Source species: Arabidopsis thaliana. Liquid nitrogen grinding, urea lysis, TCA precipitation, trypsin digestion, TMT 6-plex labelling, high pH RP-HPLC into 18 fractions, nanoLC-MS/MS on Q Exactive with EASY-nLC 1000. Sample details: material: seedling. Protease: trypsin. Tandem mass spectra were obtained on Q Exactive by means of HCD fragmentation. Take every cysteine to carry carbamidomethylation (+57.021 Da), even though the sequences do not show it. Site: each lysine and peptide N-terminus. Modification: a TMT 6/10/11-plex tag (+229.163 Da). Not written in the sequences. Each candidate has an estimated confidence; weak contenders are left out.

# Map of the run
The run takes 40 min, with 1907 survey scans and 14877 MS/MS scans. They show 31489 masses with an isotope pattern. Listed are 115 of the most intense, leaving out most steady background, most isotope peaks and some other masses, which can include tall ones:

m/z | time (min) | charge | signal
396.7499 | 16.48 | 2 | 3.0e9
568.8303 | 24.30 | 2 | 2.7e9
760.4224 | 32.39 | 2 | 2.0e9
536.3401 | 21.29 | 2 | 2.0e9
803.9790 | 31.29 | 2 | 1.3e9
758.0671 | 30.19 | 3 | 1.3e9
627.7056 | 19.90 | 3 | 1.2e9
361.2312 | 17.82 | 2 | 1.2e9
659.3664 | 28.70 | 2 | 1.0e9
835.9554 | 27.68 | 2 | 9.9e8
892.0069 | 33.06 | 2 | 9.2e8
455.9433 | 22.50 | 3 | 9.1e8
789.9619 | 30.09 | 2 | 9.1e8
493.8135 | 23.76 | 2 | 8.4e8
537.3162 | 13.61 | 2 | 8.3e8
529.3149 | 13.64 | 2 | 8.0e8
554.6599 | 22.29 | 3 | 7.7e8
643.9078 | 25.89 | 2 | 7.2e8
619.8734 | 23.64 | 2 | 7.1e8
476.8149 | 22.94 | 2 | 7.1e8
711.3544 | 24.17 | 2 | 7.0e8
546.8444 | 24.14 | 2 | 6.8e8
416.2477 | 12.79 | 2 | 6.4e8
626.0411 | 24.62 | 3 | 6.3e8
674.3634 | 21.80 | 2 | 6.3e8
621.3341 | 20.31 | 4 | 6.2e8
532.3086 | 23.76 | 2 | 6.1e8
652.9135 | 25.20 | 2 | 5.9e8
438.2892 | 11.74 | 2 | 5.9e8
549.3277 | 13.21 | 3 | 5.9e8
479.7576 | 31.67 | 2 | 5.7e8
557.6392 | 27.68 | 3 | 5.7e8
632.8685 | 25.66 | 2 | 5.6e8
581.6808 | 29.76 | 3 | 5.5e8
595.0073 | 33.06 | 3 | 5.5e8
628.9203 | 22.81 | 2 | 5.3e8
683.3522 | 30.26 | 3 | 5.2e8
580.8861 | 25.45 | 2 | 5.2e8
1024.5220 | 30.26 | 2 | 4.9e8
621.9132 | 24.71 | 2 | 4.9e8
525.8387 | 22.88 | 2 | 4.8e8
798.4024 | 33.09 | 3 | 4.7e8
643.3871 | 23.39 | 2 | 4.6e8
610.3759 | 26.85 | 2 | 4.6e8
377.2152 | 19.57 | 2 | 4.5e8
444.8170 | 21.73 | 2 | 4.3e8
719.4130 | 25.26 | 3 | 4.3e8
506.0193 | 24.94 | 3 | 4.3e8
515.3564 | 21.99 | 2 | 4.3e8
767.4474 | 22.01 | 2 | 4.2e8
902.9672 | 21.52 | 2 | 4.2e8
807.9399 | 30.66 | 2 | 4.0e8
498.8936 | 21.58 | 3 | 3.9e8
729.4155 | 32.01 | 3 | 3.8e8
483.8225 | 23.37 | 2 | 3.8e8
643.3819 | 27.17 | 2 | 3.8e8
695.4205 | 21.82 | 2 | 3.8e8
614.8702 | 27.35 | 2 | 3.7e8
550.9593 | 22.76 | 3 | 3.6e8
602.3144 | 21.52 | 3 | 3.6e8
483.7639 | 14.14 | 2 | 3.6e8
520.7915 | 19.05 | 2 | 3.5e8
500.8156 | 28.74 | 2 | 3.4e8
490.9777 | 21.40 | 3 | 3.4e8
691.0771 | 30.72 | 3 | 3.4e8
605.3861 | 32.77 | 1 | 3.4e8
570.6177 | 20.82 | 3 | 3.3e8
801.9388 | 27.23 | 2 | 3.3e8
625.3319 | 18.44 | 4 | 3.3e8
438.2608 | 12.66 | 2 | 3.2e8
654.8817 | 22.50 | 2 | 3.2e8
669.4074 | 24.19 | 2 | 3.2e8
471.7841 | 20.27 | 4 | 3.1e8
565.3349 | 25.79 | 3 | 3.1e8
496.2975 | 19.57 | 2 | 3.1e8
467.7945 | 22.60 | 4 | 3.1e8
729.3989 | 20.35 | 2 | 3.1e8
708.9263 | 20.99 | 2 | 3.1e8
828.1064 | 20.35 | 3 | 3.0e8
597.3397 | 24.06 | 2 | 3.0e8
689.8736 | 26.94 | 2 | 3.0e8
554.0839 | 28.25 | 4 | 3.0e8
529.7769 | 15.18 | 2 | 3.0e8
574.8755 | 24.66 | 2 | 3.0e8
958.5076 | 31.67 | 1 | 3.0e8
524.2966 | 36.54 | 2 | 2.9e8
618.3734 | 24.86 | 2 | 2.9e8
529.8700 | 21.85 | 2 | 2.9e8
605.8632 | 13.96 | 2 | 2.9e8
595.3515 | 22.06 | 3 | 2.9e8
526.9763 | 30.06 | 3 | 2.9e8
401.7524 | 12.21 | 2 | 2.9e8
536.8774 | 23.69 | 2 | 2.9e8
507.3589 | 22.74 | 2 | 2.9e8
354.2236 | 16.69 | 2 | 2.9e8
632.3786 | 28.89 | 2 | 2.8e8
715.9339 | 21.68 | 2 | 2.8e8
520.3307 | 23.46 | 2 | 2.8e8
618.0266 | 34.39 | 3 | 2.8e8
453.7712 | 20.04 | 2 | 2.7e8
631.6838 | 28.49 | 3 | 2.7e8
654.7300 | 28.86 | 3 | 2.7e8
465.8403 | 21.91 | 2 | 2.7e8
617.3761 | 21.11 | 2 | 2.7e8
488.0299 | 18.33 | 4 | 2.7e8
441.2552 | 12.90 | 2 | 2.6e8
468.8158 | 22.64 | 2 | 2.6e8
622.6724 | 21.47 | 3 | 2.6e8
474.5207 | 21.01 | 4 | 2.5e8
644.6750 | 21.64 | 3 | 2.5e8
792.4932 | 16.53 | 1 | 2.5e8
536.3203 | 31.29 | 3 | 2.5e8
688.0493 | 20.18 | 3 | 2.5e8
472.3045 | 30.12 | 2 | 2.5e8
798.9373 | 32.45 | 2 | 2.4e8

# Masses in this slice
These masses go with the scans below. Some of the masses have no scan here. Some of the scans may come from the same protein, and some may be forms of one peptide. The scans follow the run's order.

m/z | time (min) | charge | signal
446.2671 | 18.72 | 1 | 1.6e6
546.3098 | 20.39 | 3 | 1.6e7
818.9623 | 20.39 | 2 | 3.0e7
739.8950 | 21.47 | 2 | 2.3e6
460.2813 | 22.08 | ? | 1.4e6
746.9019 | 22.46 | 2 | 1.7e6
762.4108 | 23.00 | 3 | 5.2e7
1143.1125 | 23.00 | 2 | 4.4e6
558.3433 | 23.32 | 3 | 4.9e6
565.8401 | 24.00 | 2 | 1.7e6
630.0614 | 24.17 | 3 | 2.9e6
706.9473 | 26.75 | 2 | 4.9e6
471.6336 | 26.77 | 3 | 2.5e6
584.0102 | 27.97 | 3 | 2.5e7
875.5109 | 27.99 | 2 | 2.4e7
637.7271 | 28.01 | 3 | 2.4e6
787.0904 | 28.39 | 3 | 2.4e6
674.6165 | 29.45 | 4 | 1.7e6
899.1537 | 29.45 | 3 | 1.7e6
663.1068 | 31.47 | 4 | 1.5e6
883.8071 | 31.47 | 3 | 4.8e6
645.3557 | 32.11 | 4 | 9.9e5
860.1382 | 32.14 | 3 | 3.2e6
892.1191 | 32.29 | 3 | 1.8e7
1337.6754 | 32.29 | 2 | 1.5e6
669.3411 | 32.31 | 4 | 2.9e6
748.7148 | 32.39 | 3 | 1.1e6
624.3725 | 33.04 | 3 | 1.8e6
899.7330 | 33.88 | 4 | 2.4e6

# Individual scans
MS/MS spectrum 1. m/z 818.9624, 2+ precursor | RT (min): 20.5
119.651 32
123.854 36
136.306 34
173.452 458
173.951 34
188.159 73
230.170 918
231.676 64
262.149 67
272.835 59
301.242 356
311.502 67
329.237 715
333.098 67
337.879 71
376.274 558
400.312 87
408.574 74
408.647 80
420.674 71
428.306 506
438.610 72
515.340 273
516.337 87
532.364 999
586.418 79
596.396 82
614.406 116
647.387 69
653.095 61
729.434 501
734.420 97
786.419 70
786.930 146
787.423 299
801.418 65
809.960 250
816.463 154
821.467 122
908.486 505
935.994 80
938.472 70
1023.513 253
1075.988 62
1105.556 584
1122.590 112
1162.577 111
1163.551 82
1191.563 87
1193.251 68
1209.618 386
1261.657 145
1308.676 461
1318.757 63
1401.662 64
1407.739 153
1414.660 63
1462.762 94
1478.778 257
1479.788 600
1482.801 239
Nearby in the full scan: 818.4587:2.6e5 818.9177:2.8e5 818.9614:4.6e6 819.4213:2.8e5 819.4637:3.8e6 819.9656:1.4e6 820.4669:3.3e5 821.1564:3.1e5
Rank 1: VVSVDSSSDGVK
P(correct): 0.99
From: Dihydrolipoyl dehydrogenase 1, mitochondrial (LPD1, Q9M5K3)
Annotation: 230.17 (intact tag), 301.24 (a(1)), 329.24 (b(1)), 376.27 (y(1)), 400.31 (a(2)), 428.31 (b(2)), 515.34 (b(3)), 532.36 (y(3)), 596.40 (b(4)-H2O), 614.41 (b(4)), 647.39 (y(4)), 729.43 (b(5)), 734.42 (y(5)), 809.96 (p-H2O(2+)), 816.46 (b(6)), 908.49 (y(7)), 1023.51 (y(8)), 1105.56 (b(9)), 1122.59 (y(9)), 1162.58 (b(10)), 1209.62 (y(10)), 1261.66 (b(11)), 1308.68 (y(11))

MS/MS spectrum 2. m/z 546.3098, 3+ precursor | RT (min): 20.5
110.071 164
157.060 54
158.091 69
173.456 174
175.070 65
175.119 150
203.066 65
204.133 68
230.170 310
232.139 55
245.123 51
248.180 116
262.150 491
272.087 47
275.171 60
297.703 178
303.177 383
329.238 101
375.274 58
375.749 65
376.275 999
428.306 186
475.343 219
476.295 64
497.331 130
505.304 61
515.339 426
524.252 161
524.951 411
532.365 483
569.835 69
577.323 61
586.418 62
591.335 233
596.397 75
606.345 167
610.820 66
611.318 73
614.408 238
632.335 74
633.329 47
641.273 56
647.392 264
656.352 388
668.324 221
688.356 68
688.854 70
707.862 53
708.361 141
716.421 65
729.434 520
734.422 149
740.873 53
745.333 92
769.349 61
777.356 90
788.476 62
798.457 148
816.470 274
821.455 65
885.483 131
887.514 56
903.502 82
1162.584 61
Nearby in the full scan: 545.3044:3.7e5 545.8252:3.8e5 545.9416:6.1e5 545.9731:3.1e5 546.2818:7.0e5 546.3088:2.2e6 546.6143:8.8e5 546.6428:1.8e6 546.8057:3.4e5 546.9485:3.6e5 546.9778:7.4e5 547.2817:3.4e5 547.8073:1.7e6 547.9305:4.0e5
The same neutral mass as scan 1, at another charge and at about the same time. The peaks in common include that scan's b(4), b(5), b(6), b(10), y(1), y(3), y(4) and y(5).
Rank 1: VVSVDSSSDGVK
P(correct): 0.99
From: Dihydrolipoyl dehydrogenase 1, mitochondrial (LPD1, Q9M5K3)
Annotation: 157.06 (int(SS-H2O)), 175.07 (int(SS)), 203.07 (int(DS)), 230.17 (intact tag), 329.24 (b(1)), 376.28 (y(1)), 428.31 (b(2)), 475.34 (y(2)), 497.33 (b(3)-H2O), 515.34 (b(3)), 532.37 (y(3)), 596.40 (b(4)-H2O), 614.41 (b(4)), 647.39 (y(4)), 716.42 (y(5)-H2O), 729.43 (b(5)), 734.42 (y(5)), 788.48 (a(6)), 798.46 (b(6)-H2O), 816.47 (b(6)), 821.46 (y(6)), 885.48 (b(7)-H2O), 903.50 (b(7)), 1162.58 (b(10))

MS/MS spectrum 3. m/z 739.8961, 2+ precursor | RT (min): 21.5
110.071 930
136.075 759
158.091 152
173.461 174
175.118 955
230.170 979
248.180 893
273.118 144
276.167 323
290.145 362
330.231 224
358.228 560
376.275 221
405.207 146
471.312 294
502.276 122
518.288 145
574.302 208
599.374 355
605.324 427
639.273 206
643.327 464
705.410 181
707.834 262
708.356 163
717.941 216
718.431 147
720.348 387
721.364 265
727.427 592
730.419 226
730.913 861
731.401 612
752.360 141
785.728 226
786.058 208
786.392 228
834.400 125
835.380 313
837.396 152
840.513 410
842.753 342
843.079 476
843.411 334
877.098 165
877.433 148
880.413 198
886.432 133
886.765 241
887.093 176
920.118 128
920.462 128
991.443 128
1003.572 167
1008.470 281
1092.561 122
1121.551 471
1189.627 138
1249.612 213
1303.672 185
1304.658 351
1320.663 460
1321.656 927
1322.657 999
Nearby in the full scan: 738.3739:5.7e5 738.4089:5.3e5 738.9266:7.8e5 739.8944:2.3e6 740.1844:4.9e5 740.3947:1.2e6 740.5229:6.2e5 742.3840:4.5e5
Rank 1: QLQQLYGEDR
P(correct): 0.99
From: Dolichol-phosphate mannosyltransferase subunit 1 (DPMS1, Q9LM93)
Annotation: 136.08 (immonium Y), 158.09 (y(1)-NH3), 175.12 (y(1)), 230.17 (intact tag), 273.12 (y(2)-NH3), 290.15 (y(2)), 330.23 (a(1)), 358.23 (b(1)), 471.31 (b(2)), 599.37 (b(3)), 639.27 (y(5)), 727.43 (b(4)), 752.36 (y(6)), 840.51 (b(5)), 880.41 (y(7)), 991.44 (y(8)-NH3), 1003.57 (b(6)), 1008.47 (y(8)), 1121.55 (y(9)), 1189.63 (b(8)), 1304.66 (b(9))

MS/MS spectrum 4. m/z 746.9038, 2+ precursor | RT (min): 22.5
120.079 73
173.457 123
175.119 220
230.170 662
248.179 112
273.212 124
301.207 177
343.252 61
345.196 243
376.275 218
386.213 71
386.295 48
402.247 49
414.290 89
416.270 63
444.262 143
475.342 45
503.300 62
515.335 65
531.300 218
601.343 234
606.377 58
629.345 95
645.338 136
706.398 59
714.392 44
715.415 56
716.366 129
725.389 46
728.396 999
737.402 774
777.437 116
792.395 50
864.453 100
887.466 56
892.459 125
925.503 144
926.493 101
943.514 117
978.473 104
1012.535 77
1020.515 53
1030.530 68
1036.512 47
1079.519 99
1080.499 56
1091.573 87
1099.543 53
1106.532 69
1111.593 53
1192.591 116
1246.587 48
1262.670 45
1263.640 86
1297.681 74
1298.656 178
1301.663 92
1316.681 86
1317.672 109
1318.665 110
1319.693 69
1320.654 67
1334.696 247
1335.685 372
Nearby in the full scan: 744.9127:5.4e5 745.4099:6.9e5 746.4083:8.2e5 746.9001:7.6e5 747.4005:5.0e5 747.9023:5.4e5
Rank 1: AITFDDQAVQR
P(correct): 0.99
From: AP-1 complex subunit gamma-1 (GAMMA-ADR, Q84K16)
Annotation: 120.08 (immonium F), 175.12 (y(1)), 230.17 (intact tag), 273.21 (a(1)), 301.21 (b(1)), 386.30 (a(2)), 402.25 (y(3)), 414.29 (b(2)), 515.34 (b(3)), 601.34 (y(5)), 716.37 (y(6)), 777.44 (b(5)), 892.46 (b(6)), 978.47 (y(8)), 1020.52 (b(7)), 1079.52 (y(9)), 1091.57 (b(8)), 1192.59 (y(10)), 1301.66 (b(10)-NH3), 1318.67 (b(10))

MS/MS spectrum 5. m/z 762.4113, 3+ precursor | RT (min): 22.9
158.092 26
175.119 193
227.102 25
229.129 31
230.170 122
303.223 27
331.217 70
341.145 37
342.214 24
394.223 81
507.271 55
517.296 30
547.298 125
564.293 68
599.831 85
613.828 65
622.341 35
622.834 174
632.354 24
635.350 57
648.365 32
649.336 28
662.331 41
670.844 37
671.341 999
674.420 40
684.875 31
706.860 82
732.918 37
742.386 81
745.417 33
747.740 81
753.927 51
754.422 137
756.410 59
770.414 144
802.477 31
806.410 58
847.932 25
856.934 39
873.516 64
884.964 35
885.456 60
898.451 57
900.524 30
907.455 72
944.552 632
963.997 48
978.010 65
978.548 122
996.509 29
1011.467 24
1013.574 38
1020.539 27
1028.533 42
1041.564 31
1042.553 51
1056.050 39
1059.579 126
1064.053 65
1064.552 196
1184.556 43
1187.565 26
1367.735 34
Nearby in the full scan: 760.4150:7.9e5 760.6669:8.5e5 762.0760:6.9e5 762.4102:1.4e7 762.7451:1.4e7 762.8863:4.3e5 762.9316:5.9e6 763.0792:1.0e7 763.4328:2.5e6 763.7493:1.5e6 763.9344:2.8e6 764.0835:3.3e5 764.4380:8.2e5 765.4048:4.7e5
Rank 1: TWGGRPENVN[Deamidated]AAQTTLLAR
P(correct): 0.99
From: Fructose-bisphosphate aldolase 2, chloroplastic (FBA2, Q944G9)
Annotation: 158.09 (y(1)-NH3), 175.12 (y(1)), 227.10 (int(PE)), 229.13 (y(2)-NH3), 230.17 (intact tag), 303.22 (a(1)), 331.22 (b(1)), 341.15 (int(PEN)), 342.21 (y(3)-NH3), 394.22 (b(5)(2+)), 507.27 (b(7)(2+)), 517.30 (b(2)), 564.29 (b(8)(2+)), 613.83 (b(9)(2+)), 662.33 (b(10)-H2O(2+)), 671.34 (b(10)(2+)), 674.42 (y(6)), 706.86 (b(11)(2+)), 756.41 (p-H2O(3+)), 770.41 (b(5)-NH3), 802.48 (y(7)), 806.41 (b(13)(2+)), 847.93 (b(14)-H2O(2+)), 856.93 (b(14)(2+)), 873.52 (y(8)), 884.96 (y(17)(2+)), 898.45 (b(15)-H2O(2+)), 907.46 (b(15)(2+)), 944.55 (y(9)), 964.00 (b(16)(2+)), 978.01 (y(18)(2+)), 996.51 (b(7)-NH3), 1020.54 (b(17)(2+)), 1041.56 (y(10)-H2O), 1042.55 (y(10)-NH3), 1056.05 (b(18)(2+)), 1059.58 (y(10))

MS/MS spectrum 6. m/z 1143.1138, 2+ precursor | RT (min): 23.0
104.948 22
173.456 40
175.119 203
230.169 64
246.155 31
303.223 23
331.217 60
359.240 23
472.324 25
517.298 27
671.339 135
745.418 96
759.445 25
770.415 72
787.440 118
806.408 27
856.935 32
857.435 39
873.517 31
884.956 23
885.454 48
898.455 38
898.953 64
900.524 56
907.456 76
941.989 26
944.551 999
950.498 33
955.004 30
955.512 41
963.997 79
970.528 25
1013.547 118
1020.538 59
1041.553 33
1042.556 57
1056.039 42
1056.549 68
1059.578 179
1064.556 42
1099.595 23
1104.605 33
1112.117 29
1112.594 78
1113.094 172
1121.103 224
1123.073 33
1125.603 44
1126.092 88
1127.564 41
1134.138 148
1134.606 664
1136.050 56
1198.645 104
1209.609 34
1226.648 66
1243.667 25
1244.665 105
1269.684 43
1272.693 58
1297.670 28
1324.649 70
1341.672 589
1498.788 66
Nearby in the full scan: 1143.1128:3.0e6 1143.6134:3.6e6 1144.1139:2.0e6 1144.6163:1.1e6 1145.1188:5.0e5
Same neutral mass as scan 5, in a different charge state and at about the same time. Recurring here: scan 5's b(14)(2+), b(15)(2+), b(16)(2+), b(17)(2+), y(1), y(8), y(9) and y(10).
Rank 1: TWGGRPENVN[Deamidated]AAQTTLLAR
P(correct): 0.99
From: Fructose-bisphosphate aldolase 2, chloroplastic (FBA2, Q944G9)
Annotation: 175.12 (y(1)), 230.17 (intact tag), 246.16 (y(2)), 303.22 (a(1)), 331.22 (b(1)), 359.24 (y(3)), 472.32 (y(4)), 517.30 (b(2)), 671.34 (b(10)(2+)), 759.45 (a(5)), 770.42 (b(5)-NH3), 787.44 (b(5)), 806.41 (b(13)(2+)), 856.94 (b(14)(2+)), 857.44 (b(14)(2+) 13C), 873.52 (y(8)), 898.46 (b(15)-H2O(2+)), 898.95 (b(15)-H2O(2+) 13C), 907.46 (b(15)(2+)), 944.55 (y(9)), 964.00 (b(16)(2+)), 1013.55 (b(7)), 1020.54 (b(17)(2+)), 1042.56 (y(10)-NH3), 1059.58 (y(10)), 1134.61 (p-NH3(2+)), 1198.65 (a(9)), 1209.61 (b(9)-NH3), 1226.65 (b(9)), 1272.69 (y(12)), 1324.65 (b(10)-NH3), 1341.67 (b(10)), 1498.79 (y(14))

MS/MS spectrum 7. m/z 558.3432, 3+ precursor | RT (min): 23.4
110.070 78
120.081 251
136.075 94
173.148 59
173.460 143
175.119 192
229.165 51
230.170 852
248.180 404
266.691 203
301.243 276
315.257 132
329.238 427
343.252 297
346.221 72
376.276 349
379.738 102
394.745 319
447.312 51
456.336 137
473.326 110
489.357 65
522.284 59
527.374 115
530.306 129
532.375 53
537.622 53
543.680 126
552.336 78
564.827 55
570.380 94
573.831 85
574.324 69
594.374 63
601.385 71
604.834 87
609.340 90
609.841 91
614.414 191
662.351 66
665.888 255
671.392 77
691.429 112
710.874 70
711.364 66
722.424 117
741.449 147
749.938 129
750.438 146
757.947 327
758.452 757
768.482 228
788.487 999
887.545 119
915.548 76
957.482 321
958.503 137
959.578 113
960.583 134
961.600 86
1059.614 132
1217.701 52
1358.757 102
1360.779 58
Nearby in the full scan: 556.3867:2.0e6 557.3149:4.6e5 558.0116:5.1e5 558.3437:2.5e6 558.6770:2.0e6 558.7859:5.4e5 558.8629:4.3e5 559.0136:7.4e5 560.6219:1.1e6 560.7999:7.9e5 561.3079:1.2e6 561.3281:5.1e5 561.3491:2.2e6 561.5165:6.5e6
Rank 1: LIASPGFPEKR
P(correct): 0.99
From: AP-1 complex subunit gamma-1 (GAMMA-ADR, Q84K16) (or a close relative)
Annotation: 120.08 (immonium F), 175.12 (y(1)), 230.17 (intact tag), 266.69 (y(2)(2+)), 315.26 (a(1)), 343.25 (b(1)), 379.74 (y(4)(2+)), 456.34 (b(2)), 527.37 (b(3)), 530.31 (y(7)(2+)), 532.38 (y(2)), 552.34 (p-H2O(3+)), 564.83 (y(8)-H2O(2+)), 573.83 (y(8)(2+)), 609.34 (y(9)(2+)), 609.84 (y(9)(2+) 13C), 614.41 (b(4)), 665.89 (y(10)(2+)), 741.45 (y(4)-NH3), 768.48 (b(6)), 915.55 (b(7)), 1059.61 (y(7))

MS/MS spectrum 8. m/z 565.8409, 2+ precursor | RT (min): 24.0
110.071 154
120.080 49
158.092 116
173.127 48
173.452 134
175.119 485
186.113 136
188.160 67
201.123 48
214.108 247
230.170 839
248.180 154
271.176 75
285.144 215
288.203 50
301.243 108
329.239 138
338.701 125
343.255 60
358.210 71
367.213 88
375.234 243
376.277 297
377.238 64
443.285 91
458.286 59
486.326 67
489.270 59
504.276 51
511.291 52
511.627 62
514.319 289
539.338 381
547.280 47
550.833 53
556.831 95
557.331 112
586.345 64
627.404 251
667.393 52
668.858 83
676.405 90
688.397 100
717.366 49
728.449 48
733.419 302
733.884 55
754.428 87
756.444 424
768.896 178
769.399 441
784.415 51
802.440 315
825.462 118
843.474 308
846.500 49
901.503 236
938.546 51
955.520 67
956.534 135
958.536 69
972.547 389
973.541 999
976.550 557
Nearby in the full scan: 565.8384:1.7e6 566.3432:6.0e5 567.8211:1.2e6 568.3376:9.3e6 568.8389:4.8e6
Rank 1: VNALESLR
P(correct): 0.99
From: Cullin-4 (CUL4, Q8LGH4)
Annotation: 158.09 (y(1)-NH3), 175.12 (y(1)), 230.17 (intact tag), 271.18 (y(2)-NH3), 288.20 (y(2)), 301.24 (a(1)), 329.24 (b(1)), 358.21 (y(3)-NH3), 375.23 (y(3)), 443.29 (b(2)), 486.33 (a(3)), 504.28 (y(4)), 514.32 (b(3)), 556.83 (p-H2O(2+)), 557.33 (p-NH3(2+)), 627.40 (b(4)), 688.40 (y(6)), 728.45 (a(5)), 756.44 (b(5)), 802.44 (y(7)), 825.46 (b(6)-H2O), 843.47 (b(6)), 938.55 (b(7)-H2O)

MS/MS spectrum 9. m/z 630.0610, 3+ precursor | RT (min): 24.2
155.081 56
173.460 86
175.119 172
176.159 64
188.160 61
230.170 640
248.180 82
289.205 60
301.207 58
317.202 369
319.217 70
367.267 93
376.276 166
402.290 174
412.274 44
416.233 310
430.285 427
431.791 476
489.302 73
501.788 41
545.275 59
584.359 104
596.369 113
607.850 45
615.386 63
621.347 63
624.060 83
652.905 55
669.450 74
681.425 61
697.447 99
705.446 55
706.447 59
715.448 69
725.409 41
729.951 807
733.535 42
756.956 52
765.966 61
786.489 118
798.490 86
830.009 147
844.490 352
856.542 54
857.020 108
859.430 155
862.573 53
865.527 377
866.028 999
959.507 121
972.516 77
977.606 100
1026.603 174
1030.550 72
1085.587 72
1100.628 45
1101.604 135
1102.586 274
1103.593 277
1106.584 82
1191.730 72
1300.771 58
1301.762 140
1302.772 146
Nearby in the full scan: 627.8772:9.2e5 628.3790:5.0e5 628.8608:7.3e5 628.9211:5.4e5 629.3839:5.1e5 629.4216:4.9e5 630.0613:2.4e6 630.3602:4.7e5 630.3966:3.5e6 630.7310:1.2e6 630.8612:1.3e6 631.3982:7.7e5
Rank 1: SLPGITIDEKK
P(correct): 0.99
From: Dihydrolipoyl dehydrogenase 1, mitochondrial (LPD1, Q9M5K3) (or a close relative)
Annotation: 230.17 (intact tag), 289.21 (a(1)), 317.20 (b(1)), 367.27 (y(2)(2+)), 376.28 (y(1)), 402.29 (a(2)), 412.27 (b(2)-H2O), 430.29 (b(2)), 431.79 (y(3)(2+)), 489.30 (y(4)(2+)), 584.36 (b(4)), 596.37 (y(6)(2+)), 624.06 (p-H2O(3+)), 652.91 (y(7)(2+)), 669.45 (a(5)), 681.43 (y(8)(2+)), 697.45 (b(5)), 729.95 (y(9)(2+)), 733.54 (y(2)), 756.96 (b(10)(2+)), 786.49 (y(10)(2+)), 798.49 (b(6)), 862.57 (y(3)), 977.61 (y(4)), 1026.60 (b(8)), 1191.73 (y(6))

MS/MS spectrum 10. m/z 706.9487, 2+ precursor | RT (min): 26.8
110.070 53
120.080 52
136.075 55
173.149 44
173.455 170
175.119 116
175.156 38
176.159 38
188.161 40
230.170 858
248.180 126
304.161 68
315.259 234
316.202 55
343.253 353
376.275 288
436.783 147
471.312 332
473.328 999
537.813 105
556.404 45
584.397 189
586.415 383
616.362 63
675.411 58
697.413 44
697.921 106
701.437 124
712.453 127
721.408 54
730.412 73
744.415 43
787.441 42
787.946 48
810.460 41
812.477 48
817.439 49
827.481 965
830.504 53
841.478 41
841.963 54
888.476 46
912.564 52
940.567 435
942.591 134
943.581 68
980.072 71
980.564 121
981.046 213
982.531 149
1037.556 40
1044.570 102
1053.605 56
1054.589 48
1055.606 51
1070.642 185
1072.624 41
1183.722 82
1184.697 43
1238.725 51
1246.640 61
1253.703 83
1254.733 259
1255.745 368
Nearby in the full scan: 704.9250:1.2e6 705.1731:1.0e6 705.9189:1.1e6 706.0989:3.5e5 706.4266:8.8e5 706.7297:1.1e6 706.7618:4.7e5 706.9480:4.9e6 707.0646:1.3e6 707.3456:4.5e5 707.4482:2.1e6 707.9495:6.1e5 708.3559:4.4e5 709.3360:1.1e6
Rank 1: IQLQDIPK
P(correct): 0.99
From: Ubiquitin carboxyl-terminal hydrolase 24 (UBP24, Q9FPS3)
Annotation: 230.17 (intact tag), 315.26 (a(1)), 343.25 (b(1)), 376.28 (y(1)), 471.31 (b(2)), 473.33 (y(2)), 556.40 (a(3)), 584.40 (b(3)), 586.42 (y(3)), 701.44 (y(4)), 712.45 (b(4)), 810.46 (b(5)-NH3), 812.48 (y(5)-NH3), 827.48 (b(5)), 940.57 (b(6)), 942.59 (y(6)), 1053.61 (y(7)-NH3), 1070.64 (y(7))

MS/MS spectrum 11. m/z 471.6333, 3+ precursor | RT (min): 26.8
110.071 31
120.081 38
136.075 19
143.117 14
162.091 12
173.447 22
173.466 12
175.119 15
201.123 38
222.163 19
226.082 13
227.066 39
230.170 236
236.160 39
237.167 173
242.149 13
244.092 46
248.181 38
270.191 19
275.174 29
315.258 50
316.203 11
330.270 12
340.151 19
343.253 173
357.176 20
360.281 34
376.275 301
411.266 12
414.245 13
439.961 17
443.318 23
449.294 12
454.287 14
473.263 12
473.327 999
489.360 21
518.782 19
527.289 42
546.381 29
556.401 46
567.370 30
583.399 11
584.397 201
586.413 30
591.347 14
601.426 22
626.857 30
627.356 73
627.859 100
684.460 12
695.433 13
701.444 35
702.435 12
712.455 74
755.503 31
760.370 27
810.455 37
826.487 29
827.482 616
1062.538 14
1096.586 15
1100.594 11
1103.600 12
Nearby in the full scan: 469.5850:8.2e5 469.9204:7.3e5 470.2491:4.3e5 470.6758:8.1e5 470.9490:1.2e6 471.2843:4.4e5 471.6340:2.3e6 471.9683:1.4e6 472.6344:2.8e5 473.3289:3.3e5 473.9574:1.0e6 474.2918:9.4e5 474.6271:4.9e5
Same neutral mass as scan 10, in a different charge state and at about the same time. Shared peaks include scan 10's b(1), b(3), b(4), b(5), y(1), y(2), y(3) and y(4).
Rank 1: IQLQDIPK
P(correct): 0.99
From: Ubiquitin carboxyl-terminal hydrolase 24 (UBP24, Q9FPS3)
Annotation: 230.17 (intact tag), 237.17 (y(2)(2+)), 242.15 (int(QL)), 244.09 (int(QD)), 315.26 (a(1)), 343.25 (b(1)), 357.18 (int(LQD)), 376.28 (y(1)), 443.32 (a(2)), 454.29 (b(2)-NH3), 473.33 (y(2)), 556.40 (a(3)), 567.37 (b(3)-NH3), 584.40 (b(3)), 586.41 (y(3)), 684.46 (a(4)), 695.43 (b(4)-NH3), 701.44 (y(4)), 712.46 (b(4)), 810.46 (b(5)-NH3), 827.48 (b(5))

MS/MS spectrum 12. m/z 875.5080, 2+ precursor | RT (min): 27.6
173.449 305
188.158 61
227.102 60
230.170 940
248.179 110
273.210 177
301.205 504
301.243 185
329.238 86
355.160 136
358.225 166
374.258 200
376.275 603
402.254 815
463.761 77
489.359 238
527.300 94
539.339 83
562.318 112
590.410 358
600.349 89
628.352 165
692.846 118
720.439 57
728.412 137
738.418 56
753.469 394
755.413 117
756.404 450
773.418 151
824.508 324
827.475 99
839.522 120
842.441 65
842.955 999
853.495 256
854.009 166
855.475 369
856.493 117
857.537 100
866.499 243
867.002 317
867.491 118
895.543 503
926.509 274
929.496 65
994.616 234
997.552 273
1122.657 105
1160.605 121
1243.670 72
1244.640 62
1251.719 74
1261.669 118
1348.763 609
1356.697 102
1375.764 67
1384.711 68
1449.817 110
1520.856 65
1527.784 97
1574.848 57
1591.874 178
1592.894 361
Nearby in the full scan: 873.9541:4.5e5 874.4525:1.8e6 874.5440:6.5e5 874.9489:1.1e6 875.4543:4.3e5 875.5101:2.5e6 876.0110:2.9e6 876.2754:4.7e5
Rank 1: ATPEQVAAYTLK
P(correct): 0.99
From: Fructose-bisphosphate aldolase 2, chloroplastic (FBA2, Q944G9)
Annotation: 227.10 (int(PE)), 230.17 (intact tag), 273.21 (a(1)), 301.21 (b(1)), 355.16 (int(PEQ)), 374.26 (a(2)), 376.28 (y(1)), 402.25 (b(2)), 489.36 (y(2)), 590.41 (y(3)), 628.35 (b(4)), 728.41 (a(5)), 753.47 (y(4)), 756.40 (b(5)), 824.51 (y(5)), 855.48 (b(6)), 866.50 (p-H2O(2+)), 867.00 (p-NH3(2+)), 895.54 (y(6)), 926.51 (b(7)), 994.62 (y(7)), 997.55 (b(8)), 1122.66 (y(8)), 1160.61 (b(9)), 1243.67 (b(10)-H2O), 1244.64 (b(10)-NH3), 1251.72 (y(9)), 1261.67 (b(10)), 1348.76 (y(10)), 1449.82 (y(11))

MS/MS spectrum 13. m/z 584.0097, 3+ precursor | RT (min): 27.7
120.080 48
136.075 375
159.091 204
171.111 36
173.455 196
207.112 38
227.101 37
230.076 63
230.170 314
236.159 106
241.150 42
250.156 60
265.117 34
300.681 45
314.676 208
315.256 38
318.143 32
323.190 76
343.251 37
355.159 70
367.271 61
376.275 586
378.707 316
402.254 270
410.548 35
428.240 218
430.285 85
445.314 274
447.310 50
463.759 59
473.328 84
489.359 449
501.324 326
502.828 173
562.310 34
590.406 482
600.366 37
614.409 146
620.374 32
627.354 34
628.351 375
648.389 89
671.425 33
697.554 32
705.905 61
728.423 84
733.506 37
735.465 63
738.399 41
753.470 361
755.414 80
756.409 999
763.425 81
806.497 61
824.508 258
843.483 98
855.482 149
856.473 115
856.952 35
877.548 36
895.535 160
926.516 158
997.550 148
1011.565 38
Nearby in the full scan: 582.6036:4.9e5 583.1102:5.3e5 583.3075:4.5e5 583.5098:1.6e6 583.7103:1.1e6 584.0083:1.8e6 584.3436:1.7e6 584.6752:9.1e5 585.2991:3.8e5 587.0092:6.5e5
The same neutral mass as scan 12, in a different charge state and at about the same time. Recurring here: scan 12's b(6), b(7), b(8), y(1), y(2), y(3), y(4) and y(5).
Rank 1: ATPEQVAAYTLK
P(correct): 0.99
From: Fructose-bisphosphate aldolase 2, chloroplastic (FBA2, Q944G9)
Annotation: 136.08 (immonium Y), 171.11 (int(VA)), 227.10 (int(PE)), 230.17 (intact tag), 265.12 (int(YT)), 355.16 (int(PEQ)), 376.28 (y(1)), 402.25 (b(2)), 489.36 (y(2)), 590.41 (y(3)), 628.35 (b(4)), 735.47 (y(4)-H2O), 738.40 (b(5)-H2O), 753.47 (y(4)), 756.41 (b(5)), 806.50 (y(5)-H2O), 824.51 (y(5)), 855.48 (b(6)), 926.52 (b(7)), 997.55 (b(8))

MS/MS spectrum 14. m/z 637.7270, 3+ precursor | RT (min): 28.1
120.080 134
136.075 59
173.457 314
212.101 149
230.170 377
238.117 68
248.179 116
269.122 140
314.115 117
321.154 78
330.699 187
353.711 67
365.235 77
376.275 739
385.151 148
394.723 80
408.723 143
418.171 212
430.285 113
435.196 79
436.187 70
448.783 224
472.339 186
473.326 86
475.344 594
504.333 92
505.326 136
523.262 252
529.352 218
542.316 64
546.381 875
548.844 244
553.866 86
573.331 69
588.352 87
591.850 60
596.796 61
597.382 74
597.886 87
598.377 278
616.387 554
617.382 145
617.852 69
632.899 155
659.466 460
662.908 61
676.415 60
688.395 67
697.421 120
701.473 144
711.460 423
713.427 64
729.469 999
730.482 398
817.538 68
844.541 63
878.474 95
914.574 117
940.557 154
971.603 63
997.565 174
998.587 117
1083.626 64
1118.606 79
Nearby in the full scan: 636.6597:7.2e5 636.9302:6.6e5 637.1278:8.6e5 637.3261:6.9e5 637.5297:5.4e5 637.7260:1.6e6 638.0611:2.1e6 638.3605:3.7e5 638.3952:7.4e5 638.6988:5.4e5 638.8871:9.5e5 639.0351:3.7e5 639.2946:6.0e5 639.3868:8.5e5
Rank 1: TVVSIPNGPSALAVK
P(correct): 0.99
From: Fructose-bisphosphate aldolase 2, chloroplastic (FBA2, Q944G9) (or a close relative)
Annotation: 212.10 (int(PN)), 230.17 (intact tag), 269.12 (int(PNG)), 376.28 (y(1)), 430.29 (b(2)), 475.34 (y(2)), 529.35 (b(3)), 546.38 (y(3)), 591.85 (y(10)(2+)), 598.38 (b(4)-H2O), 616.39 (b(4)), 659.47 (y(4)), 701.47 (a(5)), 711.46 (b(5)-H2O), 729.47 (b(5)), 817.54 (y(6)), 914.57 (y(7)), 940.56 (b(7)), 971.60 (y(8))

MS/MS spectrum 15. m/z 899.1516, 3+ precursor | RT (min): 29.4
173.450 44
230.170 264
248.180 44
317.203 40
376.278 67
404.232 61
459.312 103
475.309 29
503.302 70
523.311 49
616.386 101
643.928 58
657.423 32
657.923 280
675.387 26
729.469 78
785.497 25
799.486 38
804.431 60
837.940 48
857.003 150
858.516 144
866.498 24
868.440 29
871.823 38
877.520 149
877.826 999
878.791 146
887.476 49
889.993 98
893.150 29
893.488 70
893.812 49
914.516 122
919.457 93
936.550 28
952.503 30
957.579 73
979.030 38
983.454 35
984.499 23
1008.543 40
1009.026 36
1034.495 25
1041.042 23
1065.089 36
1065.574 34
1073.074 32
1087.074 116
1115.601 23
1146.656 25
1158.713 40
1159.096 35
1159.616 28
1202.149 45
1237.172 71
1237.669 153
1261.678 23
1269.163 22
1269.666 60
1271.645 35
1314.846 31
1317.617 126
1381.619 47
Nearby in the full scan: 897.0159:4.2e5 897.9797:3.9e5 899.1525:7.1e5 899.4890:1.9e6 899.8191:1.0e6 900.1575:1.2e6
Rank 1: SSVLLEVKPWDDETDM[Oxidation]K
P(correct): 0.95
From: Elongation factor 1-beta 1 (At5g12110, Q84WM9)
Annotation: 230.17 (intact tag), 317.20 (b(1)), 376.28 (y(1)), 404.23 (b(2)), 459.31 (y(2)-CH4SO), 475.31 (a(3)), 503.30 (b(3)), 523.31 (y(2)), 616.39 (b(4)), 657.92 (b(8)(2+)), 675.39 (y(4)-CH4SO), 729.47 (b(5)), 799.49 (b(10)(2+)), 804.43 (y(5)-CH4SO), 857.00 (b(11)(2+)), 858.52 (b(6)), 868.44 (y(5)), 877.83 (p-CH4SO(3+)), 893.15 (p-H2O(3+)), 893.49 (p-NH3(3+)), 914.52 (b(12)(2+)), 919.46 (y(6)-CH4SO), 957.58 (b(7)), 979.03 (b(13)(2+)), 983.45 (y(6)), 1087.07 (b(15)(2+)), 1314.85 (b(8)), 1317.62 (y(9)-CH4SO), 1381.62 (y(9))

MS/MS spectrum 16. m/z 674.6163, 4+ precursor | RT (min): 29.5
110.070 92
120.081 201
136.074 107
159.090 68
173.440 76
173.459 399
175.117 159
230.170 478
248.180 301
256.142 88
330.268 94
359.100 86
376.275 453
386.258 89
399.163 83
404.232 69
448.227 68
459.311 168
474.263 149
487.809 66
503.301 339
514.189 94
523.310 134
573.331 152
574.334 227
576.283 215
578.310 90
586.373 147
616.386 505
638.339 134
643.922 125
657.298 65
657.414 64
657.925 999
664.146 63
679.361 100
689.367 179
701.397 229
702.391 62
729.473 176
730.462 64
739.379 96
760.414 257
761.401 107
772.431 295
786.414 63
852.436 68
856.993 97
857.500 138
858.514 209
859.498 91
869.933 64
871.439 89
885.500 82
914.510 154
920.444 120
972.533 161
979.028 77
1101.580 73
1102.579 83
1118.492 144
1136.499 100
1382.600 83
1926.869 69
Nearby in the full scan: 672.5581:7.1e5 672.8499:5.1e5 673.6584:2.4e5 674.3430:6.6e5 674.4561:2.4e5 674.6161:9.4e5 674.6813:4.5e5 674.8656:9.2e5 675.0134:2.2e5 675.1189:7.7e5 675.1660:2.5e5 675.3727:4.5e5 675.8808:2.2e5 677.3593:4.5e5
The same neutral mass as scan 15, in a different charge state and at about the same time. The peaks in common include scan 15's b(5), b(6), b(8)(2+), b(11)(2+), b(12)(2+), b(13)(2+), y(1) and y(2).
Rank 1: SSVLLEVKPWDDETDM[Oxidation]K
P(correct): 0.95
Also possible: SSVLIDIKPWDDETDM[Oxidation]K (confidence 0.05)
More than one peptide fits the precursor and some of the fragments.
From: Elongation factor 1-beta 1 (At5g12110, Q84WM9)
Annotation, assuming the first: 159.09 (immonium W), 230.17 (intact tag), 376.28 (y(1)), 399.16 (int(PWD)), 404.23 (b(2)), 459.31 (y(2)-CH4SO), 503.30 (b(3)), 514.19 (int(PWDD)), 523.31 (y(2)), 574.33 (y(3)-CH4SO), 586.37 (int(EVK)), 616.39 (b(4)), 638.34 (y(3)), 657.93 (b(8)(2+)), 729.47 (b(5)), 739.38 (y(4)), 856.99 (b(11)(2+)), 857.50 (b(11)(2+) 13C), 858.51 (b(6)), 869.93 (y(10)(2+)), 914.51 (b(12)(2+)), 979.03 (b(13)(2+))

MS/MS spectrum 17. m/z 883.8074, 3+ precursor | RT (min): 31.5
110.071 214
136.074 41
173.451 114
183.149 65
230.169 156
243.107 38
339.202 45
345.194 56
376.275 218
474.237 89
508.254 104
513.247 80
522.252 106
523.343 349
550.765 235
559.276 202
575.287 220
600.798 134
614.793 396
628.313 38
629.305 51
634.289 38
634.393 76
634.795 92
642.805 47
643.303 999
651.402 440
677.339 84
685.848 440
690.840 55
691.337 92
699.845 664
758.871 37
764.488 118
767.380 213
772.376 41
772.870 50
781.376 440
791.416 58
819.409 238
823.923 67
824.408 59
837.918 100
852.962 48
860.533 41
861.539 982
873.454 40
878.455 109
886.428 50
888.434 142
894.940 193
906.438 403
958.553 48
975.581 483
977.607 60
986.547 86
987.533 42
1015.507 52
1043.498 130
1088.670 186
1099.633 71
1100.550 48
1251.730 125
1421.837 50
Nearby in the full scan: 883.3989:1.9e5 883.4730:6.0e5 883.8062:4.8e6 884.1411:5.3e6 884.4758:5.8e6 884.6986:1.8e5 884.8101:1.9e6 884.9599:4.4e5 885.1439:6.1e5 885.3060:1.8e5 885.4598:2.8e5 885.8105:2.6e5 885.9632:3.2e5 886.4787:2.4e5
Rank 1: DETPFSHGQGLYINPIQFK
P(correct): 0.99
From: Lectin-like protein LEC (LEC, Q9LJR2)
Annotation: 110.07 (immonium H), 136.07 (immonium Y), 230.17 (intact tag), 243.11 (int(GQG)), 339.20 (int(PIQ)), 345.19 (b(1)), 376.28 (y(1)), 474.24 (b(2)), 513.25 (b(7)-H2O(2+)), 522.25 (b(7)(2+)), 523.34 (y(2)), 550.77 (b(8)(2+)), 575.29 (b(3)), 614.79 (b(9)(2+)), 634.80 (b(10)-NH3(2+)), 643.30 (b(10)(2+)), 651.40 (y(3)), 690.84 (b(11)-H2O(2+)), 691.34 (b(11)-NH3(2+)), 699.85 (b(11)(2+)), 764.49 (y(4)), 772.38 (b(12)-H2O(2+)), 772.87 (b(12)-NH3(2+)), 781.38 (b(12)(2+)), 791.42 (a(5)), 819.41 (b(5)), 837.92 (b(13)(2+)), 861.54 (y(5)), 886.43 (b(14)-NH3(2+)), 888.43 (b(6)-H2O), 894.94 (b(14)(2+)), 906.44 (b(6)), 958.55 (y(6)-NH3), 975.58 (y(6)), 1015.51 (a(7)), 1043.50 (b(7)), 1088.67 (y(7)), 1251.73 (y(8)), 1421.84 (y(10))

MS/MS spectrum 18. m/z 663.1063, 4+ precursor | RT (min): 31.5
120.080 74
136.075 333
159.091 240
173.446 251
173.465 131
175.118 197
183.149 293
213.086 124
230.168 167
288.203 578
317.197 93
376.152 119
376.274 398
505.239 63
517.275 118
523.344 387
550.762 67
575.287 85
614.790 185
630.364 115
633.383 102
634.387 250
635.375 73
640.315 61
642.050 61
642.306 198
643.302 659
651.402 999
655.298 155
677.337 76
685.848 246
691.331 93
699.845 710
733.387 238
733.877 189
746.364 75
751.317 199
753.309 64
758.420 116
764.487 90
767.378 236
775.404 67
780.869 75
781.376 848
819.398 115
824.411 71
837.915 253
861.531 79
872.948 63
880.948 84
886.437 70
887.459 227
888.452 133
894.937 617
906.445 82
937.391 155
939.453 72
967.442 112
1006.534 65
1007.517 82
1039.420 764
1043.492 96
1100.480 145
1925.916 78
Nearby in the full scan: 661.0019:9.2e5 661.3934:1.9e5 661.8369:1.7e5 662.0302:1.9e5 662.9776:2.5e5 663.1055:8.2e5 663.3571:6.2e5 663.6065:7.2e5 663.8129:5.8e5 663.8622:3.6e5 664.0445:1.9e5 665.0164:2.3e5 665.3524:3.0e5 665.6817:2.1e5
Same neutral mass as scan 17, at another charge and at about the same time. Recurring here: scan 17's b(12)(2+), b(13)(2+), b(14)(2+), y(1), y(2), y(3), y(4) and y(5).
Rank 1: DETPFSHGQGLYINPIQFK
P(correct): 0.99
From: Lectin-like protein LEC (LEC, Q9LJR2)
Annotation: 120.08 (immonium F), 136.08 (immonium Y), 230.17 (intact tag), 317.20 (a(1)), 376.27 (y(1)), 523.34 (y(2)), 550.76 (b(8)(2+)), 575.29 (b(3)), 614.79 (b(9)(2+)), 643.30 (b(10)(2+)), 651.40 (y(3)), 691.33 (b(11)-NH3(2+)), 699.85 (b(11)(2+)), 764.49 (y(4)), 781.38 (b(12)(2+)), 819.40 (b(5)), 837.92 (b(13)(2+)), 861.53 (y(5)), 886.44 (b(14)-NH3(2+)), 894.94 (b(14)(2+)), 906.45 (b(6)), 1043.49 (b(7))
Looks chimeric with: GETLQEYWWCTER, 3+, precursor 662.98. Ions: 175.12 (y(1)), 630.36 (b(4)), 751.32 (y(5)), 758.42 (b(5)), 887.46 (b(6)), 937.39 (y(6))

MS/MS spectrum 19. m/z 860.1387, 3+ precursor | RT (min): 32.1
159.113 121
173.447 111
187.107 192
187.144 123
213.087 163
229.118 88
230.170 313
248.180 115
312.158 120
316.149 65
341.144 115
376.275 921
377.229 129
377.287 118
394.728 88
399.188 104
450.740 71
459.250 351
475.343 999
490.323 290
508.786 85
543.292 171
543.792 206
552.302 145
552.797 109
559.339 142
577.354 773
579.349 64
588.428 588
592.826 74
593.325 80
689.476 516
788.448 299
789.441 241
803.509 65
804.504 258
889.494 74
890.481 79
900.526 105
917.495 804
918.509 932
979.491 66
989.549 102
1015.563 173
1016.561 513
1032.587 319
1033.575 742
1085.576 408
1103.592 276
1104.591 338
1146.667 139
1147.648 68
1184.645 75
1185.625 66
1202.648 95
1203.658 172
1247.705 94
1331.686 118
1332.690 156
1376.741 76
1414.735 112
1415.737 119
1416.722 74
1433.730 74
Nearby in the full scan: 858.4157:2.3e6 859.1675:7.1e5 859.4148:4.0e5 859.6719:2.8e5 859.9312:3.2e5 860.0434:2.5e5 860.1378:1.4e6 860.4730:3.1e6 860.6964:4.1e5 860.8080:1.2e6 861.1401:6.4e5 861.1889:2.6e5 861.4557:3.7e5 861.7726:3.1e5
Rank 1: FISPNEVSVETIDGGN[Deamidated]TIVK
P(correct): 0.98
From: Dihydrolipoyl dehydrogenase 1, mitochondrial (LPD1, Q9M5K3)
Annotation: 159.11 (int(VS-CO)), 187.11 (int(VS)), 229.12 (int(EV)), 230.17 (intact tag), 316.15 (int(EVS)), 341.14 (int(PNE)), 376.28 (y(1)), 475.34 (y(2)), 490.32 (b(2)), 559.34 (b(3)-H2O), 577.35 (b(3)), 588.43 (y(3)), 689.48 (y(4)), 788.45 (b(5)), 804.50 (y(5)), 889.49 (a(6)), 900.53 (y(7)-H2O), 917.50 (b(6)), 1015.56 (y(8)-H2O), 1016.56 (b(7)), 1033.58 (y(8)), 1085.58 (b(8)-H2O), 1103.59 (b(8)), 1104.59 (b(8) 13C), 1146.67 (y(9)), 1184.65 (b(9)-H2O), 1185.63 (b(9)-NH3), 1202.65 (b(9)), 1247.71 (y(10)), 1331.69 (b(10)), 1332.69 (b(10) 13C), 1376.74 (y(11)), 1414.74 (b(11)-H2O), 1415.74 (b(11)-NH3)

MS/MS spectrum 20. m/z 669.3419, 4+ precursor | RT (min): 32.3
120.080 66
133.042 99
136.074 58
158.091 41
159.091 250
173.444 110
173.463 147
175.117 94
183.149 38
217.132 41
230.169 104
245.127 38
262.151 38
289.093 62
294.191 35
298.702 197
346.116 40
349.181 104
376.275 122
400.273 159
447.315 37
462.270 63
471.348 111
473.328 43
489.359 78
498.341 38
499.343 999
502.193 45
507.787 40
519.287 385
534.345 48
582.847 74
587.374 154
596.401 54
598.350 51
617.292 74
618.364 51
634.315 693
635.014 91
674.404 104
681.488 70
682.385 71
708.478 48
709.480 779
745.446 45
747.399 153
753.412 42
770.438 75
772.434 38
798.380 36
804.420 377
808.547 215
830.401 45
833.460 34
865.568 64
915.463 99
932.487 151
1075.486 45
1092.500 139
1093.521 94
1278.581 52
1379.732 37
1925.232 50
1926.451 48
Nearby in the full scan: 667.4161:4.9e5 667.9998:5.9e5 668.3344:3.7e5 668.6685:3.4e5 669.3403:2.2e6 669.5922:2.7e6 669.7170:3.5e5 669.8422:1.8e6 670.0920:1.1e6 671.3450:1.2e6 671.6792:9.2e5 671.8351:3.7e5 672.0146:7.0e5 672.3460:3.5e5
Rank 1: GLVPLVGSNNESWCQGLDGLSSR
P(correct): 0.99
From: Fructose-bisphosphate aldolase 2, chloroplastic (FBA2, Q944G9)
Annotation: 133.04 (immonium C(cam)), 158.09 (y(1)-NH3), 159.09 (immonium W), 175.12 (y(1)), 230.17 (intact tag), 245.13 (y(2)-NH3), 262.15 (y(2)), 289.09 (int(CQ)), 346.12 (int(CQG)), 349.18 (y(3)), 400.27 (b(2)), 462.27 (y(4)), 471.35 (a(3)), 499.34 (b(3)), 519.29 (y(5)), 596.40 (b(4)), 617.29 (y(6)-NH3), 634.32 (y(6)), 681.49 (a(5)), 709.48 (b(5)), 747.40 (y(7)), 804.42 (y(8)), 808.55 (b(6)), 865.57 (b(7)), 915.46 (y(9)-NH3), 932.49 (y(9)), 1075.49 (y(10)-NH3), 1092.50 (y(10)), 1278.58 (y(11)), 1379.73 (b(12)-NH3)

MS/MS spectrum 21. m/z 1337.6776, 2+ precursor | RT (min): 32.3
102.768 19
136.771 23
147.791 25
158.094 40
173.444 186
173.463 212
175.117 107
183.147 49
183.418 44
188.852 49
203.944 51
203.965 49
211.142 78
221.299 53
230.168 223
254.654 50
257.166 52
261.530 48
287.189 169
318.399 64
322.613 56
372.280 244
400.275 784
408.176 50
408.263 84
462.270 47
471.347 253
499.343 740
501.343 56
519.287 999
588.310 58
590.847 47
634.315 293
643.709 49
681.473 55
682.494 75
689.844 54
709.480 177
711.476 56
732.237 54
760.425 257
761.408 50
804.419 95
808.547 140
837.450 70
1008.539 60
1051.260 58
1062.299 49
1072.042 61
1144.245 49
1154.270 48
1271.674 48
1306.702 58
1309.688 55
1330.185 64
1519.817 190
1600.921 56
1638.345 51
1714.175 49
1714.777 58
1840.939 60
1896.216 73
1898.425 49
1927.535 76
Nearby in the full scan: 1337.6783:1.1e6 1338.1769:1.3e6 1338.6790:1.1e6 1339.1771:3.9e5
The same neutral mass as scan 20, at another charge and at about the same time. Recurring here: that scan's b(3), b(5), b(6), y(1), y(4), y(5), y(6) and y(8).
Rank 1: GLVPLVGSNNESWCQGLDGLSSR
P(correct): 0.90
From: Fructose-bisphosphate aldolase 2, chloroplastic (FBA2, Q944G9)
Annotation: 158.09 (y(1)-NH3), 175.12 (y(1)), 183.15 (int(PL-CO)), 211.14 (int(PL)), 230.17 (intact tag), 287.19 (b(1)), 372.28 (a(2)), 400.28 (b(2)), 462.27 (y(4)), 471.35 (a(3)), 499.34 (b(3)), 519.29 (y(5)), 634.32 (y(6)), 709.48 (b(5)), 804.42 (y(8)), 808.55 (b(6))

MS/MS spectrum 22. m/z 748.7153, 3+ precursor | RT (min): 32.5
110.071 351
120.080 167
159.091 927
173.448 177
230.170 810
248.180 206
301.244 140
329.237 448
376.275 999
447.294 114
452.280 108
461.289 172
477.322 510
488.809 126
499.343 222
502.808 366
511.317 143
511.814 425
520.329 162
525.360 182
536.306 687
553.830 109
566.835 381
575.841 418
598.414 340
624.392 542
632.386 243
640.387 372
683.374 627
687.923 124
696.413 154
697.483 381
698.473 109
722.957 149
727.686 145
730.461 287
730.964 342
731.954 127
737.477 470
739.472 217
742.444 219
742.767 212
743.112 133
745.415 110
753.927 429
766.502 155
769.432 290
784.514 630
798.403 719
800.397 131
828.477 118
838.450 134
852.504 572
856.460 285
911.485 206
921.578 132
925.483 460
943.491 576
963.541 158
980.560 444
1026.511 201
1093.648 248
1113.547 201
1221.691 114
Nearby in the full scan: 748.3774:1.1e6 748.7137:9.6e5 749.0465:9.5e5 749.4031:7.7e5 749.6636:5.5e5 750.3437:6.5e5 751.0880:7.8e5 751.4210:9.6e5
Rank 1: VPVDESSWSDLDFCK selected as M+2
P(correct): 0.90
From: NAD-dependent epimerase/dehydratase domain-containing protein (At2g02400, A0A654ERB4)
Annotation: 120.08 (immonium F), 159.09 (immonium W), 230.17 (intact tag), 301.24 (a(1)), 329.24 (b(1)), 376.28 (y(1)), 525.36 (b(3)), 536.31 (y(2)), 640.39 (b(4)), 683.37 (y(3)), 769.43 (b(5)), 798.40 (y(4)), 838.45 (b(6)-H2O), 856.46 (b(6)), 911.49 (y(5)), 925.48 (b(7)-H2O), 943.49 (b(7)), 1026.51 (y(6)), 1113.55 (y(7))

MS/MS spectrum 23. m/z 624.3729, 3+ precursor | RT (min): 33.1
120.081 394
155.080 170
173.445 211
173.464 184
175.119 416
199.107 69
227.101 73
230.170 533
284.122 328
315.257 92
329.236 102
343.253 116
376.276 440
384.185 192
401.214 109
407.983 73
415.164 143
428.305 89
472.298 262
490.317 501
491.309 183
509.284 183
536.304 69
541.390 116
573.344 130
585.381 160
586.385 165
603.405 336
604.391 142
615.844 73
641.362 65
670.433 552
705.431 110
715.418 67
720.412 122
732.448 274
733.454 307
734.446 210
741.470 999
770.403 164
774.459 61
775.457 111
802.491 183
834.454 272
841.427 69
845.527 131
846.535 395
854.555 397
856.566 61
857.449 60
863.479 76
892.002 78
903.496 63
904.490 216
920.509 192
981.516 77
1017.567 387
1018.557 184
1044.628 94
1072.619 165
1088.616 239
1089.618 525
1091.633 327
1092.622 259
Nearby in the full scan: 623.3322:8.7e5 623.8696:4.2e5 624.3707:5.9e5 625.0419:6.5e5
Rank 1: VVLEAIPGEMLNK
P(correct): 0.99
From: Chitinase domain-containing protein 1 (AT9943_LOCUS14513, A0A7G2EV69)
Annotation: 230.17 (intact tag), 284.12 (int(PGE)), 329.24 (b(1)), 376.28 (y(1)), 415.16 (int(PGEM)), 428.31 (b(2)), 490.32 (y(2)), 509.28 (y(7)(2+)), 541.39 (b(3)), 586.39 (y(3)-NH3), 603.41 (y(3)), 670.43 (b(4)), 734.45 (y(4)), 741.47 (b(5)), 854.56 (b(6)), 863.48 (y(5)), 903.50 (y(6)-NH3), 920.51 (y(6)), 1017.57 (y(7))

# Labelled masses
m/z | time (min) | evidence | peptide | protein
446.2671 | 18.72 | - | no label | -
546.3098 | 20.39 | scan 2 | VVSVDSSSDGVK | LPD1
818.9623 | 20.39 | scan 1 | VVSVDSSSDGVK | LPD1
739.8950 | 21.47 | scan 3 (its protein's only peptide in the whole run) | QLQQLYGEDR | DPMS1 (rests on one peptide)
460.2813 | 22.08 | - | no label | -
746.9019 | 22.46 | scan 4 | AITFDDQAVQR | GAMMA-ADR
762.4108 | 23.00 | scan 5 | TWGGRPENVN[Deamidated]AAQTTLLAR | FBA2
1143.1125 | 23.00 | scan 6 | TWGGRPENVN[Deamidated]AAQTTLLAR | FBA2
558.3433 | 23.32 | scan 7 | LIASPGFPEKR | GAMMA-ADR (or a close relative)
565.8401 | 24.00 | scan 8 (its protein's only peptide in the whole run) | VNALESLR | CUL4 (rests on one peptide)
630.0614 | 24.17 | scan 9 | SLPGITIDEKK | LPD1 (or a close relative)
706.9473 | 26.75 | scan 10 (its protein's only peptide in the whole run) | IQLQDIPK | UBP24 (rests on one peptide)
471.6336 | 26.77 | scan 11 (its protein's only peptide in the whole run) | IQLQDIPK | UBP24 (rests on one peptide)
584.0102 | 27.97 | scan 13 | ATPEQVAAYTLK | FBA2
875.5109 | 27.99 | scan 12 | ATPEQVAAYTLK | FBA2
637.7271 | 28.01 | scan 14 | TVVSIPNGPSALAVK | FBA2 (or a close relative)
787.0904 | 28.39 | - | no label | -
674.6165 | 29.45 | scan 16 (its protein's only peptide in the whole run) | SSVLLEVKPWDDETDM[Oxidation]K | At5g12110 (rests on one peptide)
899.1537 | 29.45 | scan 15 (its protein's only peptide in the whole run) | SSVLLEVKPWDDETDM[Oxidation]K | At5g12110 (rests on one peptide)
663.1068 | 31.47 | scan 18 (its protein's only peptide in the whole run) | DETPFSHGQGLYINPIQFK | LEC (rests on one peptide)
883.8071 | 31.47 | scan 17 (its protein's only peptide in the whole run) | DETPFSHGQGLYINPIQFK | LEC (rests on one peptide)
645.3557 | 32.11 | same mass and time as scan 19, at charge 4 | FISPNEVSVETIDGGN[Deamidated]TIVK | LPD1
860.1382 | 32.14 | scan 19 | FISPNEVSVETIDGGN[Deamidated]TIVK | LPD1
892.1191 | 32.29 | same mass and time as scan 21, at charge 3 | GLVPLVGSNNESWCQGLDGLSSR | FBA2
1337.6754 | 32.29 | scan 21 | GLVPLVGSNNESWCQGLDGLSSR | FBA2
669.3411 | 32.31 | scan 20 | GLVPLVGSNNESWCQGLDGLSSR | FBA2
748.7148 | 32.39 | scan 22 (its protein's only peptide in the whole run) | VPVDESSWSDLDFCK selected as M+2 | NAD-dependent epimerase/dehydratase domain-containing protein (A0A654ERB4) (rests on one peptide)
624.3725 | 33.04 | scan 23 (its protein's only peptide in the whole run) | VVLEAIPGEMLNK | Chitinase domain-containing protein 1 (A0A7G2EV69) (rests on one peptide)
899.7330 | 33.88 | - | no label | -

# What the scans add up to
- Scans 1, 2, 9 and 19: 3 peptides of Dihydrolipoyl dehydrogenase 1, mitochondrial (LPD1, Q9M5K3). These scans cover residues 157-176, 190-200 and 278-289 of its 507 residues. 1 of the peptides could also come from a close relative.
- Scans 4 and 7: 2 peptides of AP-1 complex subunit gamma-1 (GAMMA-ADR, Q84K16). These scans cover residues 76-86 and 339-349 of its 876 residues. 1 of the peptides could also come from a close relative.
- Scans 5, 6, 12, 13, 14, 20 and 21: 4 peptides of Fructose-bisphosphate aldolase 2, chloroplastic (FBA2, Q944G9). These scans cover residues 150-172, 188-202, 281-292 and 348-366 of its 398 residues. 1 of the peptides could also come from a close relative.